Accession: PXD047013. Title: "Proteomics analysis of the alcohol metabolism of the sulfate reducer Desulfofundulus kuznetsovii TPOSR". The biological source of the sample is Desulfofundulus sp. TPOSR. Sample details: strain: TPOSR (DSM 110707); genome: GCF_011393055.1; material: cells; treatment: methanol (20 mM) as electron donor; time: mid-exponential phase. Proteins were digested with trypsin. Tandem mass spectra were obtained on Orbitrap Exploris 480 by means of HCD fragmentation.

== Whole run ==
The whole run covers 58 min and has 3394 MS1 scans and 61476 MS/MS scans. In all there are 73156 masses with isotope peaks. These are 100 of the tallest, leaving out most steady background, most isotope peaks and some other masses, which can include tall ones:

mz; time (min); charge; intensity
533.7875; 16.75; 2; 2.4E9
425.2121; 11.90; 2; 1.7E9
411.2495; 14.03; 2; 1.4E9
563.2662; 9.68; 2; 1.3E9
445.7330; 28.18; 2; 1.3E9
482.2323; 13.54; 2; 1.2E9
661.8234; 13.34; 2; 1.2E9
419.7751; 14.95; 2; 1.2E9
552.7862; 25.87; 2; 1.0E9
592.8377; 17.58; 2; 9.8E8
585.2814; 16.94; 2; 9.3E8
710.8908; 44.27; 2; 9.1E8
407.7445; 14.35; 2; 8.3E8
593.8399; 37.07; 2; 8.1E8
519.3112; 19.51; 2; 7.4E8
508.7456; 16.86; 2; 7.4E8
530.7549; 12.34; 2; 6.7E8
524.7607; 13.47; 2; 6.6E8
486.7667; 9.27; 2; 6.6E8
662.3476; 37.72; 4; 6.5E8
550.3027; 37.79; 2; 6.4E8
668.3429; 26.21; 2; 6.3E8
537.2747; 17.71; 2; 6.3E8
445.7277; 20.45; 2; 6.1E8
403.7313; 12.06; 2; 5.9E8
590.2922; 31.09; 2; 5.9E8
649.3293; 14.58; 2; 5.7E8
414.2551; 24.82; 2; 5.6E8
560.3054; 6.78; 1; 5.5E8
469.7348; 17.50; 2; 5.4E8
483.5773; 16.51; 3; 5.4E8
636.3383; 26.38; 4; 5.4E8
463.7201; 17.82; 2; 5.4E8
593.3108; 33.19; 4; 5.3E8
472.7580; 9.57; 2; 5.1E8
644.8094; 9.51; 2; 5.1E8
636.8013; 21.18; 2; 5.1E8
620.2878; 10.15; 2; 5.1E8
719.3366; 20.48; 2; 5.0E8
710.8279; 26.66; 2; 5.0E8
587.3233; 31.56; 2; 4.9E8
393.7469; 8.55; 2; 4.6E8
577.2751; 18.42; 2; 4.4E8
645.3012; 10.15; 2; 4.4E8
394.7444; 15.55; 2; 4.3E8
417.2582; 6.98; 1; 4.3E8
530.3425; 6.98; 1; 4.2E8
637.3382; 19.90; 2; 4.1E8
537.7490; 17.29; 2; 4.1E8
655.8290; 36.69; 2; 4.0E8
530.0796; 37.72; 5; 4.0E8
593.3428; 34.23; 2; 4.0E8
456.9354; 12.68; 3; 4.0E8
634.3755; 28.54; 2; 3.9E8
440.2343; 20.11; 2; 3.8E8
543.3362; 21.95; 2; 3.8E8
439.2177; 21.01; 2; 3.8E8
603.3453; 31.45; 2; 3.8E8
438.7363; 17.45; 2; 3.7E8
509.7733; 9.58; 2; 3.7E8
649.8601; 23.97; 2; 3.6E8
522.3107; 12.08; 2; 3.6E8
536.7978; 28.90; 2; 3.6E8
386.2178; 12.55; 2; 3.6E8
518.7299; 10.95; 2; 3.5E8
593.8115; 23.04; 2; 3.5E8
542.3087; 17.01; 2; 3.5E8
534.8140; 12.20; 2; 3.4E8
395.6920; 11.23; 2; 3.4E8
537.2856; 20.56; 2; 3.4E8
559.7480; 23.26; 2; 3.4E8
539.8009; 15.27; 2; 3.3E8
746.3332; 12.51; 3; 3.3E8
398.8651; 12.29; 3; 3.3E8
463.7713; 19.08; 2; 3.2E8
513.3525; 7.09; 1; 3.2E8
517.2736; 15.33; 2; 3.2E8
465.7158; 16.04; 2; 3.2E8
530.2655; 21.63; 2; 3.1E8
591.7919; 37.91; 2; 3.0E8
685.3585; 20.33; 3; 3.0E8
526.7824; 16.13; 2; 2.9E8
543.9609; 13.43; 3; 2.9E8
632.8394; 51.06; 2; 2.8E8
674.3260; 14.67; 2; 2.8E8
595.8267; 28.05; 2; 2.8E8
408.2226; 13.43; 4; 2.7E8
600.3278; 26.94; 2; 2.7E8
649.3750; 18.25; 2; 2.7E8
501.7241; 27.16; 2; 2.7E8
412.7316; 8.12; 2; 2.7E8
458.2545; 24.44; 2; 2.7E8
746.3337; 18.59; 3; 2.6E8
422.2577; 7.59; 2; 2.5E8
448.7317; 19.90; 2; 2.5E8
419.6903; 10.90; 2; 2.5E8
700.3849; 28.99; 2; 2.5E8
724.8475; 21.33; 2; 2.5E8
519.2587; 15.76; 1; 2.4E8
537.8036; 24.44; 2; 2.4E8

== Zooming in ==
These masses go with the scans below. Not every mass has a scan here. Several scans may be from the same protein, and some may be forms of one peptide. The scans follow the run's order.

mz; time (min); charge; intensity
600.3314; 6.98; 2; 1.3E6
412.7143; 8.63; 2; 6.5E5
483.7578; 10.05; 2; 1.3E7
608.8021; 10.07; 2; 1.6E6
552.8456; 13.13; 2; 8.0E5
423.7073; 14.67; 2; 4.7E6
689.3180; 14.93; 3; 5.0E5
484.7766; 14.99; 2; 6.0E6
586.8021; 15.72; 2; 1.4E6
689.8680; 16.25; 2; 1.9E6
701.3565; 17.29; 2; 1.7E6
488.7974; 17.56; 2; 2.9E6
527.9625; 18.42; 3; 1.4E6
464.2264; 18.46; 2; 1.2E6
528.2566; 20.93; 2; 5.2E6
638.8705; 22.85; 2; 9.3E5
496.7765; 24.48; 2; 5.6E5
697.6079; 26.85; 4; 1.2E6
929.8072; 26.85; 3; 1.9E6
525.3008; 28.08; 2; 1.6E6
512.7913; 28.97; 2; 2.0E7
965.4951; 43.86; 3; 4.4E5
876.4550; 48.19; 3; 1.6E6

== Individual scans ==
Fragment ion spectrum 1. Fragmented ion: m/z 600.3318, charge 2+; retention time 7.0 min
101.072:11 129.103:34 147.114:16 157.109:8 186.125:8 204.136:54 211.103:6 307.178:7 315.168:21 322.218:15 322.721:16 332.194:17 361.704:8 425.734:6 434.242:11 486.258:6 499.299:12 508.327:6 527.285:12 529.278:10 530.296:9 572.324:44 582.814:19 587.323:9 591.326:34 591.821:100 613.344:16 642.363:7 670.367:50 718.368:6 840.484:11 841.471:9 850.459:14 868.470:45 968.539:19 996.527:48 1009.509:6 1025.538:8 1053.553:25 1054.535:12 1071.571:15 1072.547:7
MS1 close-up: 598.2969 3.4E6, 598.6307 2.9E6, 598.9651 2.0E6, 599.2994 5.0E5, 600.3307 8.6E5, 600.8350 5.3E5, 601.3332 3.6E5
Possible peptides:
1. RLAASNGPTQGK (prob. 99%)
From: Quinone-modifying oxidoreductase subunit QmoA (SAMN02745219_03059, A0A1M6L541, Desulfofundulus thermosubterraneus)
Fragment matches: 591.821 precursor-NH3^2+, 204.136 y2, 670.367 b7, 996.527 b10, 868.470 b9, 591.326 precursor-H2O^2+, 129.103 y1-H2O, 1053.553 b11, 315.168 y3-NH3, 968.539 a10, 332.194 y3, 613.344 b6, 147.114 y1, 850.459 b9-H2O, 527.285 b11^2+, 499.299 b5, 101.072 immonium Q, 530.296 y5, 587.323 y6, 186.125 y2-H2O, 1025.538 y11-H2O, 307.178 b6^2+, 425.734 b9-H2O^2+

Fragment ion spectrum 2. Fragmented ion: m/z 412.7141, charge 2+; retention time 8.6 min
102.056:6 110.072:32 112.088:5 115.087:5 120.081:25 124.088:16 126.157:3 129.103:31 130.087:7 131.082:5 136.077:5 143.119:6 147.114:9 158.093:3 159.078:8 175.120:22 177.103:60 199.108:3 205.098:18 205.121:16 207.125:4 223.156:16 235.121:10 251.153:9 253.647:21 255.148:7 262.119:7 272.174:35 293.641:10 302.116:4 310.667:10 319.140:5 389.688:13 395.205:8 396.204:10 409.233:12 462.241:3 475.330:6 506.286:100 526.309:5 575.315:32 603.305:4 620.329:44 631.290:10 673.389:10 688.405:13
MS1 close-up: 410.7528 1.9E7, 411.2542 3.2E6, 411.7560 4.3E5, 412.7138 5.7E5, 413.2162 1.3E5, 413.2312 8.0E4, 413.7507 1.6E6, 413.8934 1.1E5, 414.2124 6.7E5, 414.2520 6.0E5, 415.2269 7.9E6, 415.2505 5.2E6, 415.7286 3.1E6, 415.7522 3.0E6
Possible peptides:
1. GFNPHPR (prob. 98%)
From: DUF2344 domain-containing protein (GFC01_03565, A0A6N7IMZ2, Desulfofundulus thermobenzoicus)
Fragment matches: 506.286 y4, 177.103 a2, 620.329 y5, 272.174 y2, 110.072 immonium H, 120.081 immonium F, 175.120 y1, 253.647 y4^2+, 205.098 b2, 409.233 y3, 310.667 y5^2+, 235.121 internal PH, 255.148 y2-NH3, 262.119 internal FN, 319.140 b3, 112.088 immonium R-NH3, 603.305 y5-NH3, 207.125 internal PH-CO, 302.116 b3-NH3, 158.093 y1-NH3

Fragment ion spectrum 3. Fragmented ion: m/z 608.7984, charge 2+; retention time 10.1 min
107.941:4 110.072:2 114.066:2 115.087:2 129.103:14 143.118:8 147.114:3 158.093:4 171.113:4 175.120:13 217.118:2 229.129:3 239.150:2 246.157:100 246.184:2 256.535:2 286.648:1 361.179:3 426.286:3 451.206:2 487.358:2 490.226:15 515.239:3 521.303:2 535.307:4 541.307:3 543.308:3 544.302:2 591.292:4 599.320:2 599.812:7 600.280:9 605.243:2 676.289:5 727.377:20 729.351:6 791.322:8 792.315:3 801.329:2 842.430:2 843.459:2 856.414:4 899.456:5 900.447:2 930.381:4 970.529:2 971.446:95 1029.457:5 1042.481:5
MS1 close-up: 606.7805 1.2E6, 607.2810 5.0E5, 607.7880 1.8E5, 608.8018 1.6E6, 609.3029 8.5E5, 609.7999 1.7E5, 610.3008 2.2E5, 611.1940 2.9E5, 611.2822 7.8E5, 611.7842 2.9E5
Possible peptides:
1. EINIEQEDAR (prob. 70%)
From: dTDP-glucose 4,6-dehydratase (SAMN02745219_02771, A0A1M6K2F5, Desulfofundulus thermosubterraneus), if the peptide is right
Fragment matches: 246.157 y2, 971.446 b8, 727.377 b6, 490.226 y4, 175.120 y1, 600.280 precursor-NH3^2+, 1042.481 b9, 158.093 y1-NH3, 856.414 b7, 229.129 y2-NH3, 361.179 y3

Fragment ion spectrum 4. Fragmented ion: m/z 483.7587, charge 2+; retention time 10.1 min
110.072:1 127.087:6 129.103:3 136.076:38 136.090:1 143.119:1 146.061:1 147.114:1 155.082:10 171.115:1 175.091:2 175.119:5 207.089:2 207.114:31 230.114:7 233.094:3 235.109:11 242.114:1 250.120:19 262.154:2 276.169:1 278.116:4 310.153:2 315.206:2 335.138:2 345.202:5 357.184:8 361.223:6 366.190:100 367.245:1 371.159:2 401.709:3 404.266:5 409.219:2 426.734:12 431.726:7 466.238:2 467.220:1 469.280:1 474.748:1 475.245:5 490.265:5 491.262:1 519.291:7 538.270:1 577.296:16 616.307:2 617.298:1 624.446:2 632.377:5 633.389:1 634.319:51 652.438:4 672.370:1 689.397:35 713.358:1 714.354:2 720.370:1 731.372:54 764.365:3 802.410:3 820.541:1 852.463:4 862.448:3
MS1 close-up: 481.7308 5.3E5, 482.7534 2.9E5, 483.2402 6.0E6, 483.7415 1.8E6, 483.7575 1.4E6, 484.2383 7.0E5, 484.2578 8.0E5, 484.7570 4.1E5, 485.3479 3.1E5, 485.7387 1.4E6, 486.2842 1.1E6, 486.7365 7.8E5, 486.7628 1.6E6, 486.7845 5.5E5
Possible peptides:
1. NYGLDKTR (prob. 99%)
From: Quinone-modifying oxidoreductase subunit QmoA (SAMN02745219_03059, A0A1M6L541, Desulfofundulus thermosubterraneus)
Fragment matches: 136.076 immonium Y, 689.397 y6, 250.120 a2, 426.734 y7^2+, 519.291 y4, 632.377 y5, 475.245 precursor-NH3^2+, 345.202 y6^2+, 404.266 y3, 175.119 y1, 278.116 b2, 852.463 y7, 335.138 b3, 672.370 y6-NH3, 276.169 y2, 474.748 precursor-H2O^2+

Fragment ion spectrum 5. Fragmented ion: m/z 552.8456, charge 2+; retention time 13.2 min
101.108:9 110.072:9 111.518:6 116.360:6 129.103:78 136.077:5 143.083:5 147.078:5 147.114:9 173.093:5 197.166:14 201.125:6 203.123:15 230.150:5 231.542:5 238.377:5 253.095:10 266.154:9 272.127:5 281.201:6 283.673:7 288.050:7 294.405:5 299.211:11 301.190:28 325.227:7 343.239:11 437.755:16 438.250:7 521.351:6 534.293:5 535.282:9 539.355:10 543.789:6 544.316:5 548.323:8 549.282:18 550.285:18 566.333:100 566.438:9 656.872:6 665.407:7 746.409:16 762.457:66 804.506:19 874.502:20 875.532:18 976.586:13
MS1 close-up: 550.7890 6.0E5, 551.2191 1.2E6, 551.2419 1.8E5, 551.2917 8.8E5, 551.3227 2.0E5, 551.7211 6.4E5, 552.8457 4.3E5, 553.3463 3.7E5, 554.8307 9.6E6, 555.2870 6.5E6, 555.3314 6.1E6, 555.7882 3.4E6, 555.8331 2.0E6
Possible peptides:
1. KTLPVPPAPGK (prob. 99%)
From: Bacillopeptidase F (SAMN02745219_03208, A0A1M6LPT4, Desulfofundulus thermosubterraneus)
Fragment matches: 566.333 y6, 129.103 y1-H2O, 762.457 y8, 301.190 y3, 804.506 b8, 875.532 y9, 976.586 y10, 343.239 b3, 539.355 b5, 101.108 a1, 266.154 internal PPA, 147.114 y1, 325.227 b3-H2O, 283.673 y6^2+, 665.407 y7, 521.351 b5-H2O, 230.150 b2

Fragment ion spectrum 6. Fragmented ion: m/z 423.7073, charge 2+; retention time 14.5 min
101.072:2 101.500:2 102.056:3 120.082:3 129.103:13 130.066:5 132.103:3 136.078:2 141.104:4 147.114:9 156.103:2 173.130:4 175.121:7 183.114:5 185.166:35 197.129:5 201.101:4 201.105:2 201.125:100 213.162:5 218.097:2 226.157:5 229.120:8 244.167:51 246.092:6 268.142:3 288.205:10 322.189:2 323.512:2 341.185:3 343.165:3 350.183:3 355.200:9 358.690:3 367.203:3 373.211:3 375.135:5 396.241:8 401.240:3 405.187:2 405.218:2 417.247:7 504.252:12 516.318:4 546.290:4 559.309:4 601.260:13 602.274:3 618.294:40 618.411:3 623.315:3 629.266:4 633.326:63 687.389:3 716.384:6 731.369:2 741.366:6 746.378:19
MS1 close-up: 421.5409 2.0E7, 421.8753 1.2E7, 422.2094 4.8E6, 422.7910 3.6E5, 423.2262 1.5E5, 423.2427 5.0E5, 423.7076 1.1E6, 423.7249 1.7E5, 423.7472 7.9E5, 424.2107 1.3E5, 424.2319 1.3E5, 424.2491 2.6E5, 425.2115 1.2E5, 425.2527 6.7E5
Possible peptides:
1. DLNMEPK (prob. 99%)
From: Quinone-modifying oxidoreductase subunit QmoA (SAMN02745219_03059, A0A1M6L541, Desulfofundulus thermosubterraneus)
Fragment matches: 201.125 a2, 244.167 y2, 618.294 y5, 129.103 y1-H2O, 504.252 y4, 147.114 y1, 355.200 y3-H2O, 229.120 b2, 246.092 internal NM, 375.135 internal NME, 226.157 y2-H2O, 102.056 immonium E, 343.165 b3, 373.211 y3, 218.097 internal NM-CO

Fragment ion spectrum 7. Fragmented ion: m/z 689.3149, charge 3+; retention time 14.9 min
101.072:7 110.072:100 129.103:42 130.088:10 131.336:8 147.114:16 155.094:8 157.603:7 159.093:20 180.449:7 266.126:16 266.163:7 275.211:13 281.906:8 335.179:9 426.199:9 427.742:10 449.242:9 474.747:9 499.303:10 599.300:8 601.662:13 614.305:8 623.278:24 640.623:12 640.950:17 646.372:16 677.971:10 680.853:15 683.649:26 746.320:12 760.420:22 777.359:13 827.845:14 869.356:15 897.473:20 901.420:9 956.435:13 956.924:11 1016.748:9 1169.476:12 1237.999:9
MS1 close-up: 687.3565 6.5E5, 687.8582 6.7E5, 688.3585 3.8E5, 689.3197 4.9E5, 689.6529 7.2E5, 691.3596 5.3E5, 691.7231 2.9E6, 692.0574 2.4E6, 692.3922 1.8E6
Possible peptides:
1. HQDELMDNWHNAYHKK (prob. 90%)
From: DUF4160 domain-containing protein (GFC01_06260, A0A6N7IPE3, Desulfofundulus thermobenzoicus)
Fragment matches: 110.072 immonium H, 129.103 y1-H2O, 683.649 precursor-NH3^3+, 623.278 b5, 760.420 y6, 159.093 immonium W, 897.473 y7, 646.372 y5, 266.126 b2, 147.114 y1, 869.356 b7, 827.845 b13^2+, 275.211 y2, 956.435 y15-NH3^2+, 746.320 b12^2+, 1169.476 b9, 130.088 y1-NH3, 449.242 y7^2+, 599.300 y9^2+, 266.163 internal HK, 101.072 immonium Q

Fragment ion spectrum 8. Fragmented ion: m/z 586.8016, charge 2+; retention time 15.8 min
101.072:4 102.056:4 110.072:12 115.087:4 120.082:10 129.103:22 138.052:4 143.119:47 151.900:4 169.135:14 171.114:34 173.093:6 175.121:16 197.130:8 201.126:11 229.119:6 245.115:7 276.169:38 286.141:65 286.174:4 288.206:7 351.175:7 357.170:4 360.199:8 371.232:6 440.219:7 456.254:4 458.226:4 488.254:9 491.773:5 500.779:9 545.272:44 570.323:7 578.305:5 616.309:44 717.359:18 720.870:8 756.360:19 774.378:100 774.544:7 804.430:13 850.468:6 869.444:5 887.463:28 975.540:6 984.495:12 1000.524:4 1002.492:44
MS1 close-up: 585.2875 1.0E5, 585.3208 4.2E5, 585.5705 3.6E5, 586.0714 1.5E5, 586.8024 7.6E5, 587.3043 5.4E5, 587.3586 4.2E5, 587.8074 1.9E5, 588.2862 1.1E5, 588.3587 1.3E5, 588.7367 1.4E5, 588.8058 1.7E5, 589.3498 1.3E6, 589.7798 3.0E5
Possible peptides:
1. AVDLGTAGPDTR (prob. 99%)
From: Bacillopeptidase F (SAMN02745219_03208, A0A1M6LPT4, Desulfofundulus thermosubterraneus)
Fragment matches: 774.378 y8, 286.141 b3, 143.119 a2, 545.272 y5, 1002.492 y10, 616.309 y6, 276.169 y2, 171.114 b2, 887.463 y9, 717.359 y7, 175.121 y1, 201.126 internal DL-CO, 488.254 y4, 229.119 internal DL, 173.093 internal TA, 869.444 y9-H2O, 456.254 b5

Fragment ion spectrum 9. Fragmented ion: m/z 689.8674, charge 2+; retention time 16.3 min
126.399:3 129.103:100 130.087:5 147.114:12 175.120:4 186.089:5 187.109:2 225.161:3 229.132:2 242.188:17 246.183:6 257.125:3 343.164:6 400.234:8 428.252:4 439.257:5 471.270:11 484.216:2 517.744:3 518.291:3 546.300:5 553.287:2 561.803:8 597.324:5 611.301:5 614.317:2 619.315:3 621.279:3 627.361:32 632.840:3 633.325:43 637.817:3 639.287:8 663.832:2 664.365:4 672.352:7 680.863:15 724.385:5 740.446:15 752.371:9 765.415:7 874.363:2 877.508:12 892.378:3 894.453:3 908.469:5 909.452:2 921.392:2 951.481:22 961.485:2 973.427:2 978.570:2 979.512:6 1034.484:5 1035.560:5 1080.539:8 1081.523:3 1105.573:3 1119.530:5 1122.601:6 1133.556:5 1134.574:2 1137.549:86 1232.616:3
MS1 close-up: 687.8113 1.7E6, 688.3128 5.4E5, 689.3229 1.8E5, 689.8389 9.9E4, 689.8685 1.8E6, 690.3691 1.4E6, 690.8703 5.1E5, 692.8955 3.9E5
Possible peptides:
1. GGAASGTHIGVAPGAR (prob. 99%)
From: Bacillopeptidase F (SAMN02745219_03208, A0A1M6LPT4, Desulfofundulus thermosubterraneus)
Fragment matches: 627.361 y7, 680.863 precursor-H2O^2+, 740.446 y8, 877.508 y9, 471.270 y5, 752.371 b9, 400.234 y4, 639.287 b8, 561.803 y12^2+, 979.512 b12, 1122.601 y12, 186.089 b3, 439.257 y9^2+, 1133.556 b14, 597.324 y13^2+, 1035.560 y11, 908.469 b11, 175.120 y1, 257.125 b4, 632.840 y14^2+, 1105.573 y12-NH3, 518.291 y11^2+, 621.279 b8-H2O, 553.287 y12-NH3^2+, 484.216 b7-H2O, 229.132 y2-NH3, 961.485 b12-H2O

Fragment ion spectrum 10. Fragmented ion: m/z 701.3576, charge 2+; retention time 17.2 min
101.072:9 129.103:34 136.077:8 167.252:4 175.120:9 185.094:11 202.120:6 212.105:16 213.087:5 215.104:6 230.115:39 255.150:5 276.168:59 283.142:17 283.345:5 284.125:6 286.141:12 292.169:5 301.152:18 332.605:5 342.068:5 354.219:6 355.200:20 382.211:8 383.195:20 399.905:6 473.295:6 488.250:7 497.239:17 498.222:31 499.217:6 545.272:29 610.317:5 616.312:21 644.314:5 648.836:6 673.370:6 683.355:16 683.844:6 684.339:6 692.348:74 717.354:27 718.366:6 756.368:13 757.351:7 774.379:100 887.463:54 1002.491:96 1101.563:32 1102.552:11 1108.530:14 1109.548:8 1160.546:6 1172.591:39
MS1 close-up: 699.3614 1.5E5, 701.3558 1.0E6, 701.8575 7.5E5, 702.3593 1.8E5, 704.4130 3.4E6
Compared with scan 8, this peptide measures about 229.11 Da heavier. The peaks in common include that scan's y2, y4, y5, y6, y7, y8, y9 and y10.
Possible peptides:
1. QTAVDLGTAGPDTR (prob. 99%)
From: Bacillopeptidase F (SAMN02745219_03208, A0A1M6LPT4, Desulfofundulus thermosubterraneus)
Fragment matches: 774.379 y8, 1002.491 y10, 692.348 precursor-H2O^2+, 276.168 y2, 887.463 y9, 230.115 b2, 1172.591 y12, 1101.563 y11, 498.222 b5-NH3, 545.272 y5, 717.354 y7, 616.312 y6, 383.195 b4-NH3, 301.152 b3, 497.239 b5-H2O, 283.142 b3-H2O, 212.105 b2-H2O, 1108.530 b12-H2O, 756.368 y8-H2O, 286.141 internal AVD, 175.120 y1, 101.072 a1, 382.211 b4-H2O, 488.250 y4, 757.351 y8-NH3, 215.104 internal VD, 284.125 b3-NH3, 202.120 a2, 213.087 b2-NH3, 610.317 b6-H2O

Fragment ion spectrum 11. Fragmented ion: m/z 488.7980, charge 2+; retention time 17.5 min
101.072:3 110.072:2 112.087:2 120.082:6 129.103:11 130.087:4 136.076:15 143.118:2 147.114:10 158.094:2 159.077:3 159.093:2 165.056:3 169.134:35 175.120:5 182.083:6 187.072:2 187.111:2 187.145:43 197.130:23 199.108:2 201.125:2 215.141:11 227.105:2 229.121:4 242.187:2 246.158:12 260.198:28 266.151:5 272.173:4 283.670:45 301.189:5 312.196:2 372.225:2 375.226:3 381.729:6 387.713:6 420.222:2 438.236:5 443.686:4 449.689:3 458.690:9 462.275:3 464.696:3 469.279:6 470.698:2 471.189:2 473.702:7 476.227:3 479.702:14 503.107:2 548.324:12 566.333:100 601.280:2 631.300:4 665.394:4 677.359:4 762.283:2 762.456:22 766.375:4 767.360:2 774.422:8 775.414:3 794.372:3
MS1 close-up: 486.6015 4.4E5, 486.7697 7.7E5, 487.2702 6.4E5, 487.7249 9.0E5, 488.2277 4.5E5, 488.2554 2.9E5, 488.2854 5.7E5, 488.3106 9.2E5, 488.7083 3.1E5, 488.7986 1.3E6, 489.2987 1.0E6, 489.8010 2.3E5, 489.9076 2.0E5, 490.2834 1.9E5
Relative to scan 5, this peptide measures about 128.10 Da lighter. The peaks in common include that scan's y1, y3, y6, y6^2+ and y8. Shifted by that mass: that scan's b3 to 215.141 (b2 here).
Possible peptides:
1. TLPVPPAPGK (prob. 99%)
From: Bacillopeptidase F (SAMN02745219_03208, A0A1M6LPT4, Desulfofundulus thermosubterraneus)
Fragment matches: 566.333 y6, 283.670 y6^2+, 187.145 a2, 197.130 b2-H2O, 762.456 y8, 215.141 b2, 129.103 y1-H2O, 147.114 y1, 469.279 y5, 381.729 y8^2+, 266.151 internal PPA, 301.189 y3, 130.087 y1-NH3, 462.275 internal PVPPA, 372.225 y4, 187.111 y2-NH3, 312.196 b3

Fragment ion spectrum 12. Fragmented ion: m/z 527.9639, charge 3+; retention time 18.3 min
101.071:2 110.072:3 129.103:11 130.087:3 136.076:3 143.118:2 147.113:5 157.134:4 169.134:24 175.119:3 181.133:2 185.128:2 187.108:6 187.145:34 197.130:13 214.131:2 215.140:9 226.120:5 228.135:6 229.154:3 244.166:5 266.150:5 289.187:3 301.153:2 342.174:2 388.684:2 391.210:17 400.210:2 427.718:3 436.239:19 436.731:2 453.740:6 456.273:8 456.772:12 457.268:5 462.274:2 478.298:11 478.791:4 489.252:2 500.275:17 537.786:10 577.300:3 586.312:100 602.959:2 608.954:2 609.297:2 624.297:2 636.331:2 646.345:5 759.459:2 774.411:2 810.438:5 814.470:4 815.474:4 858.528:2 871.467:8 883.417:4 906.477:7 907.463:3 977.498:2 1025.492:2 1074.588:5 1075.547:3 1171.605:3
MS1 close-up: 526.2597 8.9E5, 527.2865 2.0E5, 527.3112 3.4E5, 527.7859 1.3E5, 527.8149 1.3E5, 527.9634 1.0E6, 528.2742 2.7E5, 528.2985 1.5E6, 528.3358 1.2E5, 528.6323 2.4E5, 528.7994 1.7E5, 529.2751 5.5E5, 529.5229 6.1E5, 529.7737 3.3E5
Against scan 11, the neutral mass is about 605.29 Da heavier. Recurring here: that scan's b2 and y1. Moved by the same mass, divided by the ion's charge: that scan's y3 to 906.477 (y9 here), y4 to 977.498 (y10 here), y6 to 1171.605 (y12 here), y6^2+ to 586.312 (y12^2+ here).
Possible peptides:
1. TLPVPPAPGKGYDAAK (prob. 99%)
From: Bacillopeptidase F (SAMN02745219_03208, A0A1M6LPT4, Desulfofundulus thermosubterraneus)
Fragment matches: 586.312 y12^2+, 187.145 a2, 197.130 b2-H2O, 129.103 y1-H2O, 537.786 y11^2+, 215.140 b2, 906.477 y9, 453.740 y9^2+, 226.120 internal APG, 147.113 y1, 266.150 internal PPA, 1171.605 y12, 136.076 immonium Y, 289.187 y3, 577.300 y12-H2O^2+, 130.087 y1-NH3, 462.274 internal PVPPA, 624.297 y6, 489.252 y10^2+, 977.498 y10

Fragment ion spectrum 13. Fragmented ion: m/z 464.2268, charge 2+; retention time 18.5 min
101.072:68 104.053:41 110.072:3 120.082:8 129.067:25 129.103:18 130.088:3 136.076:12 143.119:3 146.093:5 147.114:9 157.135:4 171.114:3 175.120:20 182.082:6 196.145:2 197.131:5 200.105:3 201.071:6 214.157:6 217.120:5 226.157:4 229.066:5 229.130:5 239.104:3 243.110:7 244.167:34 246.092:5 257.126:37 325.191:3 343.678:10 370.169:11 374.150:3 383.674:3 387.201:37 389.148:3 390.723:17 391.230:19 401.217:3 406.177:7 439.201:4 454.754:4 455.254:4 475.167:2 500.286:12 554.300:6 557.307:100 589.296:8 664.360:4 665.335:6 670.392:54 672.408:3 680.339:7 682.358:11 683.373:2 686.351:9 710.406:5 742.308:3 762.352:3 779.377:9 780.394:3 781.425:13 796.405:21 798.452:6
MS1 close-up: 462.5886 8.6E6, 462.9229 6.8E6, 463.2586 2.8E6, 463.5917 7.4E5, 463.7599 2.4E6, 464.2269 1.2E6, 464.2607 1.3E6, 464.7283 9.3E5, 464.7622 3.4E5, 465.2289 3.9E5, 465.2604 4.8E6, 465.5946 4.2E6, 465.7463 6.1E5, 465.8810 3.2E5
Possible peptides:
1. MNQYFPK (prob. 99%)
From: Quinone-modifying oxidoreductase subunit QmoA (SAMN02745219_03059, A0A1M6L541, Desulfofundulus thermosubterraneus)
Fragment matches: 101.072 immonium Q, 104.053 immonium M, 244.167 y2, 796.405 y6, 391.230 y3, 129.103 y1-H2O, 136.076 immonium Y, 682.358 y5, 779.377 y6-NH3, 147.114 y1, 120.082 immonium F, 406.177 internal NQY, 554.300 y4, 665.335 y5-NH3, 246.092 b2, 229.066 b2-NH3, 226.157 y2-H2O, 439.201 internal QYF, 374.150 b3, 130.088 y1-NH3

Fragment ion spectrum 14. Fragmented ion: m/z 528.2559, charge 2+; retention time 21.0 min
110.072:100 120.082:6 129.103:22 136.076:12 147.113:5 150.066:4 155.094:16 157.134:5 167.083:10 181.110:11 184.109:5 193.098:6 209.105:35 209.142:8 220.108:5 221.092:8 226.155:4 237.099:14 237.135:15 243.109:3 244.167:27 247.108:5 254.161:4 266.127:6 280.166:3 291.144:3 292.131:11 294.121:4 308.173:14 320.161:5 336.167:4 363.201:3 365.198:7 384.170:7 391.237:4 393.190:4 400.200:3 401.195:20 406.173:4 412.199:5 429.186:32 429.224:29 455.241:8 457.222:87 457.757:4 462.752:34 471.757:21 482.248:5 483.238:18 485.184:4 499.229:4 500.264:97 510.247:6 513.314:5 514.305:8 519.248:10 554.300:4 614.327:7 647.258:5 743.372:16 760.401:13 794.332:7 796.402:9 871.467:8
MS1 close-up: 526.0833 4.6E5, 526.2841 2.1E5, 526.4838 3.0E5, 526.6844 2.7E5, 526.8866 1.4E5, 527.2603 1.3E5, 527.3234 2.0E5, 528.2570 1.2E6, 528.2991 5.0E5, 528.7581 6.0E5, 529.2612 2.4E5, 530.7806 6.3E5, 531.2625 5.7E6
Against scan 13, this peptide measures about 128.06 Da heavier. Recurring here: scan 13's y1, y2, y3, y4 and y6.
Possible peptides:
1. QMNQYFPK (prob. 85%)
From: Quinone-modifying oxidoreductase subunit QmoA (SAMN02745219_03059, A0A1M6L541, Desulfofundulus thermosubterraneus)
Fragment matches: 244.167 y2, 129.103 y1-H2O, 136.076 immonium Y, 519.248 precursor-H2O^2+, 796.402 y6, 794.332 b6-H2O, 120.082 immonium F, 147.113 y1, 647.258 b5-H2O, 485.184 b4-NH3, 391.237 y3, 226.155 y2-H2O, 554.300 y4

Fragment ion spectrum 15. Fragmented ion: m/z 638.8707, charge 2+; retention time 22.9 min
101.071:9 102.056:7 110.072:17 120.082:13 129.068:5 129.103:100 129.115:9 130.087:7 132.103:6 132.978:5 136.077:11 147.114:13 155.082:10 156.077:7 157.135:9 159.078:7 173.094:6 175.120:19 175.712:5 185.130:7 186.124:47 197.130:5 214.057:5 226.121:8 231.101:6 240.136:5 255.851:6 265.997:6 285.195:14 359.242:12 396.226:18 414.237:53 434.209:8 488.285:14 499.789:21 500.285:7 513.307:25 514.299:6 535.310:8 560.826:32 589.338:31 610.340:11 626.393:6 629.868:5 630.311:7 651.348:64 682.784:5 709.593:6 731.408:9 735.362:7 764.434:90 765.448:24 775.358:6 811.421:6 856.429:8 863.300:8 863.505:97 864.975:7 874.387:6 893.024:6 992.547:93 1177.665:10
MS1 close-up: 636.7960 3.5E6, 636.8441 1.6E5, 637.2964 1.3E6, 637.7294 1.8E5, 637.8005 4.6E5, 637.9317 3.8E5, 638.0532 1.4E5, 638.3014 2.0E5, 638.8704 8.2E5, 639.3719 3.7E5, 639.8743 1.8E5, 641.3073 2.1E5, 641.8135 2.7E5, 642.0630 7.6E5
Possible peptides:
1. VGKEVIYELAR (prob. 99%)
From: Bacillopeptidase F (SAMN02745219_03208, A0A1M6LPT4, Desulfofundulus thermosubterraneus)
Fragment matches: 129.103 a2, 863.505 y7, 992.547 y8, 764.434 y6, 651.348 y5, 414.237 b4, 186.124 internal GK, 560.826 y9^2+, 589.338 y10^2+, 513.307 b5, 175.120 y1, 396.226 b4-H2O, 488.285 y4, 285.195 b3, 359.242 y3, 136.077 immonium Y, 1177.665 y10, 157.135 internal LA-CO, 129.115 immonium R, 102.056 immonium E, 185.130 internal LA, 626.393 b6, 629.868 precursor-H2O^2+

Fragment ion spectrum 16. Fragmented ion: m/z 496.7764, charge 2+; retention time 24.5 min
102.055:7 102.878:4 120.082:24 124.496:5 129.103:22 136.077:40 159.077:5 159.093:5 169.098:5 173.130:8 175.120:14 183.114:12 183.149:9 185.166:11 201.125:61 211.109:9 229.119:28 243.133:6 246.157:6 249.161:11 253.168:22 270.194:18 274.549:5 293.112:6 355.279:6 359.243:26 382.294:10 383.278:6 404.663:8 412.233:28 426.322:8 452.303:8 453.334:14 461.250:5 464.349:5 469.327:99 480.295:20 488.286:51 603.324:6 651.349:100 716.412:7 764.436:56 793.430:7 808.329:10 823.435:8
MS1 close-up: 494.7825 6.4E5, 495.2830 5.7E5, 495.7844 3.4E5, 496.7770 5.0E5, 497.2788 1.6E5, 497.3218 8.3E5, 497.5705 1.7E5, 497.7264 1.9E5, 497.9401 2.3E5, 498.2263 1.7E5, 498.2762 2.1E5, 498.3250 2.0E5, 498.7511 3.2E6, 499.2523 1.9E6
Compared with scan 15, this peptide measures about 284.19 Da lighter. Recurring here: scan 15's y1, y3, y4, y5 and y6. Moved by the same mass: that scan's b5 to 229.119 (b2 here).
Possible peptides:
1. EVIYELAR (prob. 99%)
From: Bacillopeptidase F (SAMN02745219_03208, A0A1M6LPT4, Desulfofundulus thermosubterraneus)
Fragment matches: 651.349 y5, 201.125 a2, 764.436 y6, 488.286 y4, 136.077 immonium Y, 229.119 b2, 359.243 y3, 175.120 y1, 211.109 b2-H2O, 102.055 a1, 243.133 internal EL, 246.157 y2

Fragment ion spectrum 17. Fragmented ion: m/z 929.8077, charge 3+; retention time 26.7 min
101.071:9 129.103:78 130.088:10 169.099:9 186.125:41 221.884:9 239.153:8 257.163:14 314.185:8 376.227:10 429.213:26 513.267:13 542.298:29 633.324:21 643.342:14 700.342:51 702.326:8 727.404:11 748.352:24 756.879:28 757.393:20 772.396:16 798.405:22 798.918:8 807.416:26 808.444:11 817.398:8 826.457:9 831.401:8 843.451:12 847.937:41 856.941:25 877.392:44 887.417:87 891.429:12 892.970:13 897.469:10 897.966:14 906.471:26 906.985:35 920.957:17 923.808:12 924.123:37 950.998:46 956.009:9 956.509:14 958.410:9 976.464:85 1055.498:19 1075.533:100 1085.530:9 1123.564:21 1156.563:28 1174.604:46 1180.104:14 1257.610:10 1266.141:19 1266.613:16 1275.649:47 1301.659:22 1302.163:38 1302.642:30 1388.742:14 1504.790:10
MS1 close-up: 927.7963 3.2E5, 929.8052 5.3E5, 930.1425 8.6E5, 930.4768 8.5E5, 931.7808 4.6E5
Possible peptides:
1. GKAGDITEDPATKDLTVVVEDQETQK (prob. 99%)
From: Quinone-modifying oxidoreductase subunit QmoA (SAMN02745219_03059, A0A1M6L541, Desulfofundulus thermosubterraneus)
Fragment matches: 1075.533 y9, 887.417 b9, 976.464 y8, 129.103 y1-H2O, 700.342 b14^2+, 1275.649 y11, 950.998 y17^2+, 1174.604 y10, 877.392 y7, 186.125 b2, 847.937 b17-H2O^2+, 1302.163 y24^2+ M+1, 924.123 precursor-NH3^3+, 542.298 b6, 1156.563 b12, 756.879 b15^2+, 906.471 b18^2+, 429.213 b5, 807.416 b16^2+, 856.941 b17^2+, 748.352 y6, 798.405 b16-H2O^2+, 1301.659 y24^2+, 633.324 y5, 1123.564 y20^2+, 1055.498 b11, 1266.141 y23^2+, 1266.613 b13-H2O, 772.396 b8, 897.966 b18-NH3^2+, 956.509 b19^2+ M+1, 643.342 b7, 1180.104 y21^2+, 257.163 b3, 1388.742 y12, 513.267 internal PATKD, 923.808 precursor-H2O^3+, 130.088 y1-NH3, 897.469 b18-H2O^2+, 376.227 y3, 1257.610 y23-NH3^2+, 956.009 b19^2+, 101.071 immonium Q, 169.099 b2-NH3, 314.185 b4, 239.153 b3-H2O

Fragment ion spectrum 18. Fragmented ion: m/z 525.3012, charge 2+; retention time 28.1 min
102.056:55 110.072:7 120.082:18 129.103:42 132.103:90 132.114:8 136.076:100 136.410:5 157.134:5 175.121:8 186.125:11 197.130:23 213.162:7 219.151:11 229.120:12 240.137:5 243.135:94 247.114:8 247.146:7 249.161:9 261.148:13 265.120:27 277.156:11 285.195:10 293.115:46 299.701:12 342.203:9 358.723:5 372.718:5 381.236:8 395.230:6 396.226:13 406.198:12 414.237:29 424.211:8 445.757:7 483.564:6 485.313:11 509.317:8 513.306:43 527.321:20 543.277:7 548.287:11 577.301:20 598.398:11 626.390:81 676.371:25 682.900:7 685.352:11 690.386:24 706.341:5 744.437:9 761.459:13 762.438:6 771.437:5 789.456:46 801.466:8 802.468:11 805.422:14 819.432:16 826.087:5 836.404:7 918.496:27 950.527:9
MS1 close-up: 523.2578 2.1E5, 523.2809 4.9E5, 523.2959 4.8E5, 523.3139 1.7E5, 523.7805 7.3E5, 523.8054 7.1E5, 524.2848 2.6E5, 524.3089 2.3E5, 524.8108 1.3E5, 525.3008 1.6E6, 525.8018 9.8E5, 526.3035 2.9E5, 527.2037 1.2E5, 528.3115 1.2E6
Compared with scan 15, the neutral mass is about 227.14 Da lighter. Shared peaks include that scan's b3, b4, b5 and b6. Moved by the same mass: that scan's y3 to 132.103 (y1 here), y4 to 261.148 (y2 here), y5 to 424.211 (y3 here), y10 to 950.527 (y8 here).
Possible peptides:
1. VGKEVIYEL (prob. 99%)
From: Bacillopeptidase F (SAMN02745219_03208, A0A1M6LPT4, Desulfofundulus thermosubterraneus)
Fragment matches: 136.076 immonium Y, 243.135 y2-H2O, 132.103 y1, 626.390 b6, 102.056 immonium E, 789.456 b7, 293.115 internal YE, 513.306 b5, 129.103 a2, 414.237 b4, 265.120 internal YE-CO, 918.496 b8, 261.148 y2, 761.459 a7, 396.226 b4-H2O, 229.120 internal EV, 406.198 y3-H2O, 186.125 internal GK, 277.156 internal IY, 485.313 a5, 598.398 a6, 285.195 b3, 950.527 y8, 342.203 internal EVI, 249.161 internal IY-CO, 424.211 y3, 213.162 internal VI, 395.230 b7^2+

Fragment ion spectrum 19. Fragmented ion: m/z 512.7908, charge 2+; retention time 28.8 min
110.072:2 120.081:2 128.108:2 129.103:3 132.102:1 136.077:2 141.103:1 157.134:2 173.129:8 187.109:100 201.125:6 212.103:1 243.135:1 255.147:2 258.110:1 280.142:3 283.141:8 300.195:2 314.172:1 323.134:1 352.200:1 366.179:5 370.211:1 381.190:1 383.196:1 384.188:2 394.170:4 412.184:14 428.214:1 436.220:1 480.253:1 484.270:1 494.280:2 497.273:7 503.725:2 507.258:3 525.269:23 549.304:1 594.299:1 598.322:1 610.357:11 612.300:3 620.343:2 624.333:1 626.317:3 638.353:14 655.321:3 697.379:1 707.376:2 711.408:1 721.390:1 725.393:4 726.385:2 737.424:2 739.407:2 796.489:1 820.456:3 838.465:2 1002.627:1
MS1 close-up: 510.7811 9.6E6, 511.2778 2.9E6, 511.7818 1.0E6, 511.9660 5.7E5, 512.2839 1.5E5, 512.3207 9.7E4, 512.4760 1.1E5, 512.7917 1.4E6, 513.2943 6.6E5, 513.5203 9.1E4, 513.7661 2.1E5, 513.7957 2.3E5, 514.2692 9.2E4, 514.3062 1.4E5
Possible peptides:
1. VTAPLAGDLPA (prob. 45%)
From: DUF2344 domain-containing protein (GFC01_03565, A0A6N7IMZ2, Desulfofundulus thermobenzoicus), if the peptide is right
Fragment matches: 187.109 y2, 525.269 y6-H2O, 638.353 y7-H2O, 610.357 b7, 173.129 a2, 201.125 b2, 725.393 b8, 820.456 b9-H2O, 707.376 b8-H2O, 838.465 b9, 300.195 y3, 383.196 internal GDLP

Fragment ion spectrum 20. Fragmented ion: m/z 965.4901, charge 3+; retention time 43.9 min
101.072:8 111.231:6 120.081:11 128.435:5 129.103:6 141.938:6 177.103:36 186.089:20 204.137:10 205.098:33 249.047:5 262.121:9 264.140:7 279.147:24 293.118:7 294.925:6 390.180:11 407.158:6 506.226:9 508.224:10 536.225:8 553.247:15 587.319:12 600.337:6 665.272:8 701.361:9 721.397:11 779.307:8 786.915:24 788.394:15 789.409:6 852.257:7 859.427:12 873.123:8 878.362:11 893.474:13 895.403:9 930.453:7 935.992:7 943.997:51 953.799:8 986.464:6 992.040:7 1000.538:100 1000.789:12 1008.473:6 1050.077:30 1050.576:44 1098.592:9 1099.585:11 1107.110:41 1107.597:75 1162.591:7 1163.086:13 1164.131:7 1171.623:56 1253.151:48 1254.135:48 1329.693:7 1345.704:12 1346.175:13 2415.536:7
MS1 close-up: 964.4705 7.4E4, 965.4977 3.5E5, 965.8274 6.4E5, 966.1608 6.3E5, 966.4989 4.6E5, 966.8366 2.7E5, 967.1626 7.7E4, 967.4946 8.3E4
Possible peptides:
1. GFGQYENVITNVMLERLAASNGPTQGK (prob. 99%)
From: Quinone-modifying oxidoreductase subunit QmoA (SAMN02745219_03059, A0A1M6L541, Desulfofundulus thermosubterraneus)
Fragment matches: 1000.538 y19^2+, 1171.623 y22^2+, 943.997 y18^2+, 1253.151 y23^2+, 1050.576 y20^2+ M+1, 1107.110 y21^2+, 177.103 a2, 205.098 b2, 1050.077 y20^2+, 786.915 y15^2+, 186.089 internal GQ, 553.247 b5, 788.394 y8, 1163.086 y22-NH3^2+, 893.474 y17^2+, 1346.175 b25^2+, 587.319 y6, 859.427 y9, 1345.704 y25^2+, 390.180 b4, 721.397 y14^2+, 120.081 immonium F, 878.362 b8-NH3, 204.137 y2, 262.121 b3, 1098.592 y21-NH3^2+, 701.361 y7, 895.403 b8, 506.226 internal YENV, 665.272 b6-NH3, 101.072 immonium Q, 536.225 b5-NH3, 779.307 b7-NH3, 293.118 internal YE, 992.040 y19-NH3^2+, 407.158 internal YEN, 600.337 y12^2+, 1008.473 b9, 129.103 y1-H2O

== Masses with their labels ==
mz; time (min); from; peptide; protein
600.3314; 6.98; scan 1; RLAASNGPTQGK; Quinone-modifying oxidoreductase subunit QmoA (A0A1M6L541)
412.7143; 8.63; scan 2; GFNPHPR; DUF2344 domain-containing protein (A0A6N7IMZ2)
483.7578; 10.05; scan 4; NYGLDKTR; Quinone-modifying oxidoreductase subunit QmoA (A0A1M6L541)
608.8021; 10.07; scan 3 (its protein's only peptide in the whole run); EINIEQEDAR (uncertain); dTDP-glucose 4,6-dehydratase (A0A1M6K2F5), if the peptide is right (rests on one peptide)
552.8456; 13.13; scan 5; KTLPVPPAPGK; Bacillopeptidase F (A0A1M6LPT4)
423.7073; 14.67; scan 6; DLNMEPK; Quinone-modifying oxidoreductase subunit QmoA (A0A1M6L541)
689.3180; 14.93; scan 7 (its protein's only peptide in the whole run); HQDELMDNWHNAYHKK; DUF4160 domain-containing protein (A0A6N7IPE3) (rests on one peptide)
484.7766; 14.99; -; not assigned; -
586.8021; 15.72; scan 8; AVDLGTAGPDTR; Bacillopeptidase F (A0A1M6LPT4)
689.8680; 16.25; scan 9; GGAASGTHIGVAPGAR; Bacillopeptidase F (A0A1M6LPT4)
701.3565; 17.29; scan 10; QTAVDLGTAGPDTR; Bacillopeptidase F (A0A1M6LPT4)
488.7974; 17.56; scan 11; TLPVPPAPGK; Bacillopeptidase F (A0A1M6LPT4)
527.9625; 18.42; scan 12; TLPVPPAPGKGYDAAK; Bacillopeptidase F (A0A1M6LPT4)
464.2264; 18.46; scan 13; MNQYFPK; Quinone-modifying oxidoreductase subunit QmoA (A0A1M6L541)
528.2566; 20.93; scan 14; QMNQYFPK; Quinone-modifying oxidoreductase subunit QmoA (A0A1M6L541)
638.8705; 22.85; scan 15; VGKEVIYELAR; Bacillopeptidase F (A0A1M6LPT4)
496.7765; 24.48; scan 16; EVIYELAR; Bacillopeptidase F (A0A1M6LPT4)
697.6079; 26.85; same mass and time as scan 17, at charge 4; GKAGDITEDPATKDLTVVVEDQETQK; Quinone-modifying oxidoreductase subunit QmoA (A0A1M6L541)
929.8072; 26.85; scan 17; GKAGDITEDPATKDLTVVVEDQETQK; Quinone-modifying oxidoreductase subunit QmoA (A0A1M6L541)
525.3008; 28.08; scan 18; VGKEVIYEL; Bacillopeptidase F (A0A1M6LPT4)
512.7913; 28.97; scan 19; VTAPLAGDLPA (only a guess); DUF2344 domain-containing protein (A0A6N7IMZ2), if the peptide is right
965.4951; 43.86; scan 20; GFGQYENVITNVMLERLAASNGPTQGK; Quinone-modifying oxidoreductase subunit QmoA (A0A1M6L541)
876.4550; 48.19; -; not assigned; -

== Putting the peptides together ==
- Scans 1, 4, 6, 13, 14, 17 and 20: 7 peptides of Quinone-modifying oxidoreductase subunit QmoA (SAMN02745219_03059, A0A1M6L541, Desulfofundulus thermosubterraneus). These scans cover residues 44-51, 124-131, 168-174, 201-227 and 312-337 of its 413 residues.
- Scans 5, 8, 9, 10, 11, 12, 15, 16 and 18: 9 peptides of Bacillopeptidase F (SAMN02745219_03208, A0A1M6LPT4, Desulfofundulus thermosubterraneus). These scans cover residues 31-47, 159-169, 323-338 and 510-523 of its 1304 residues.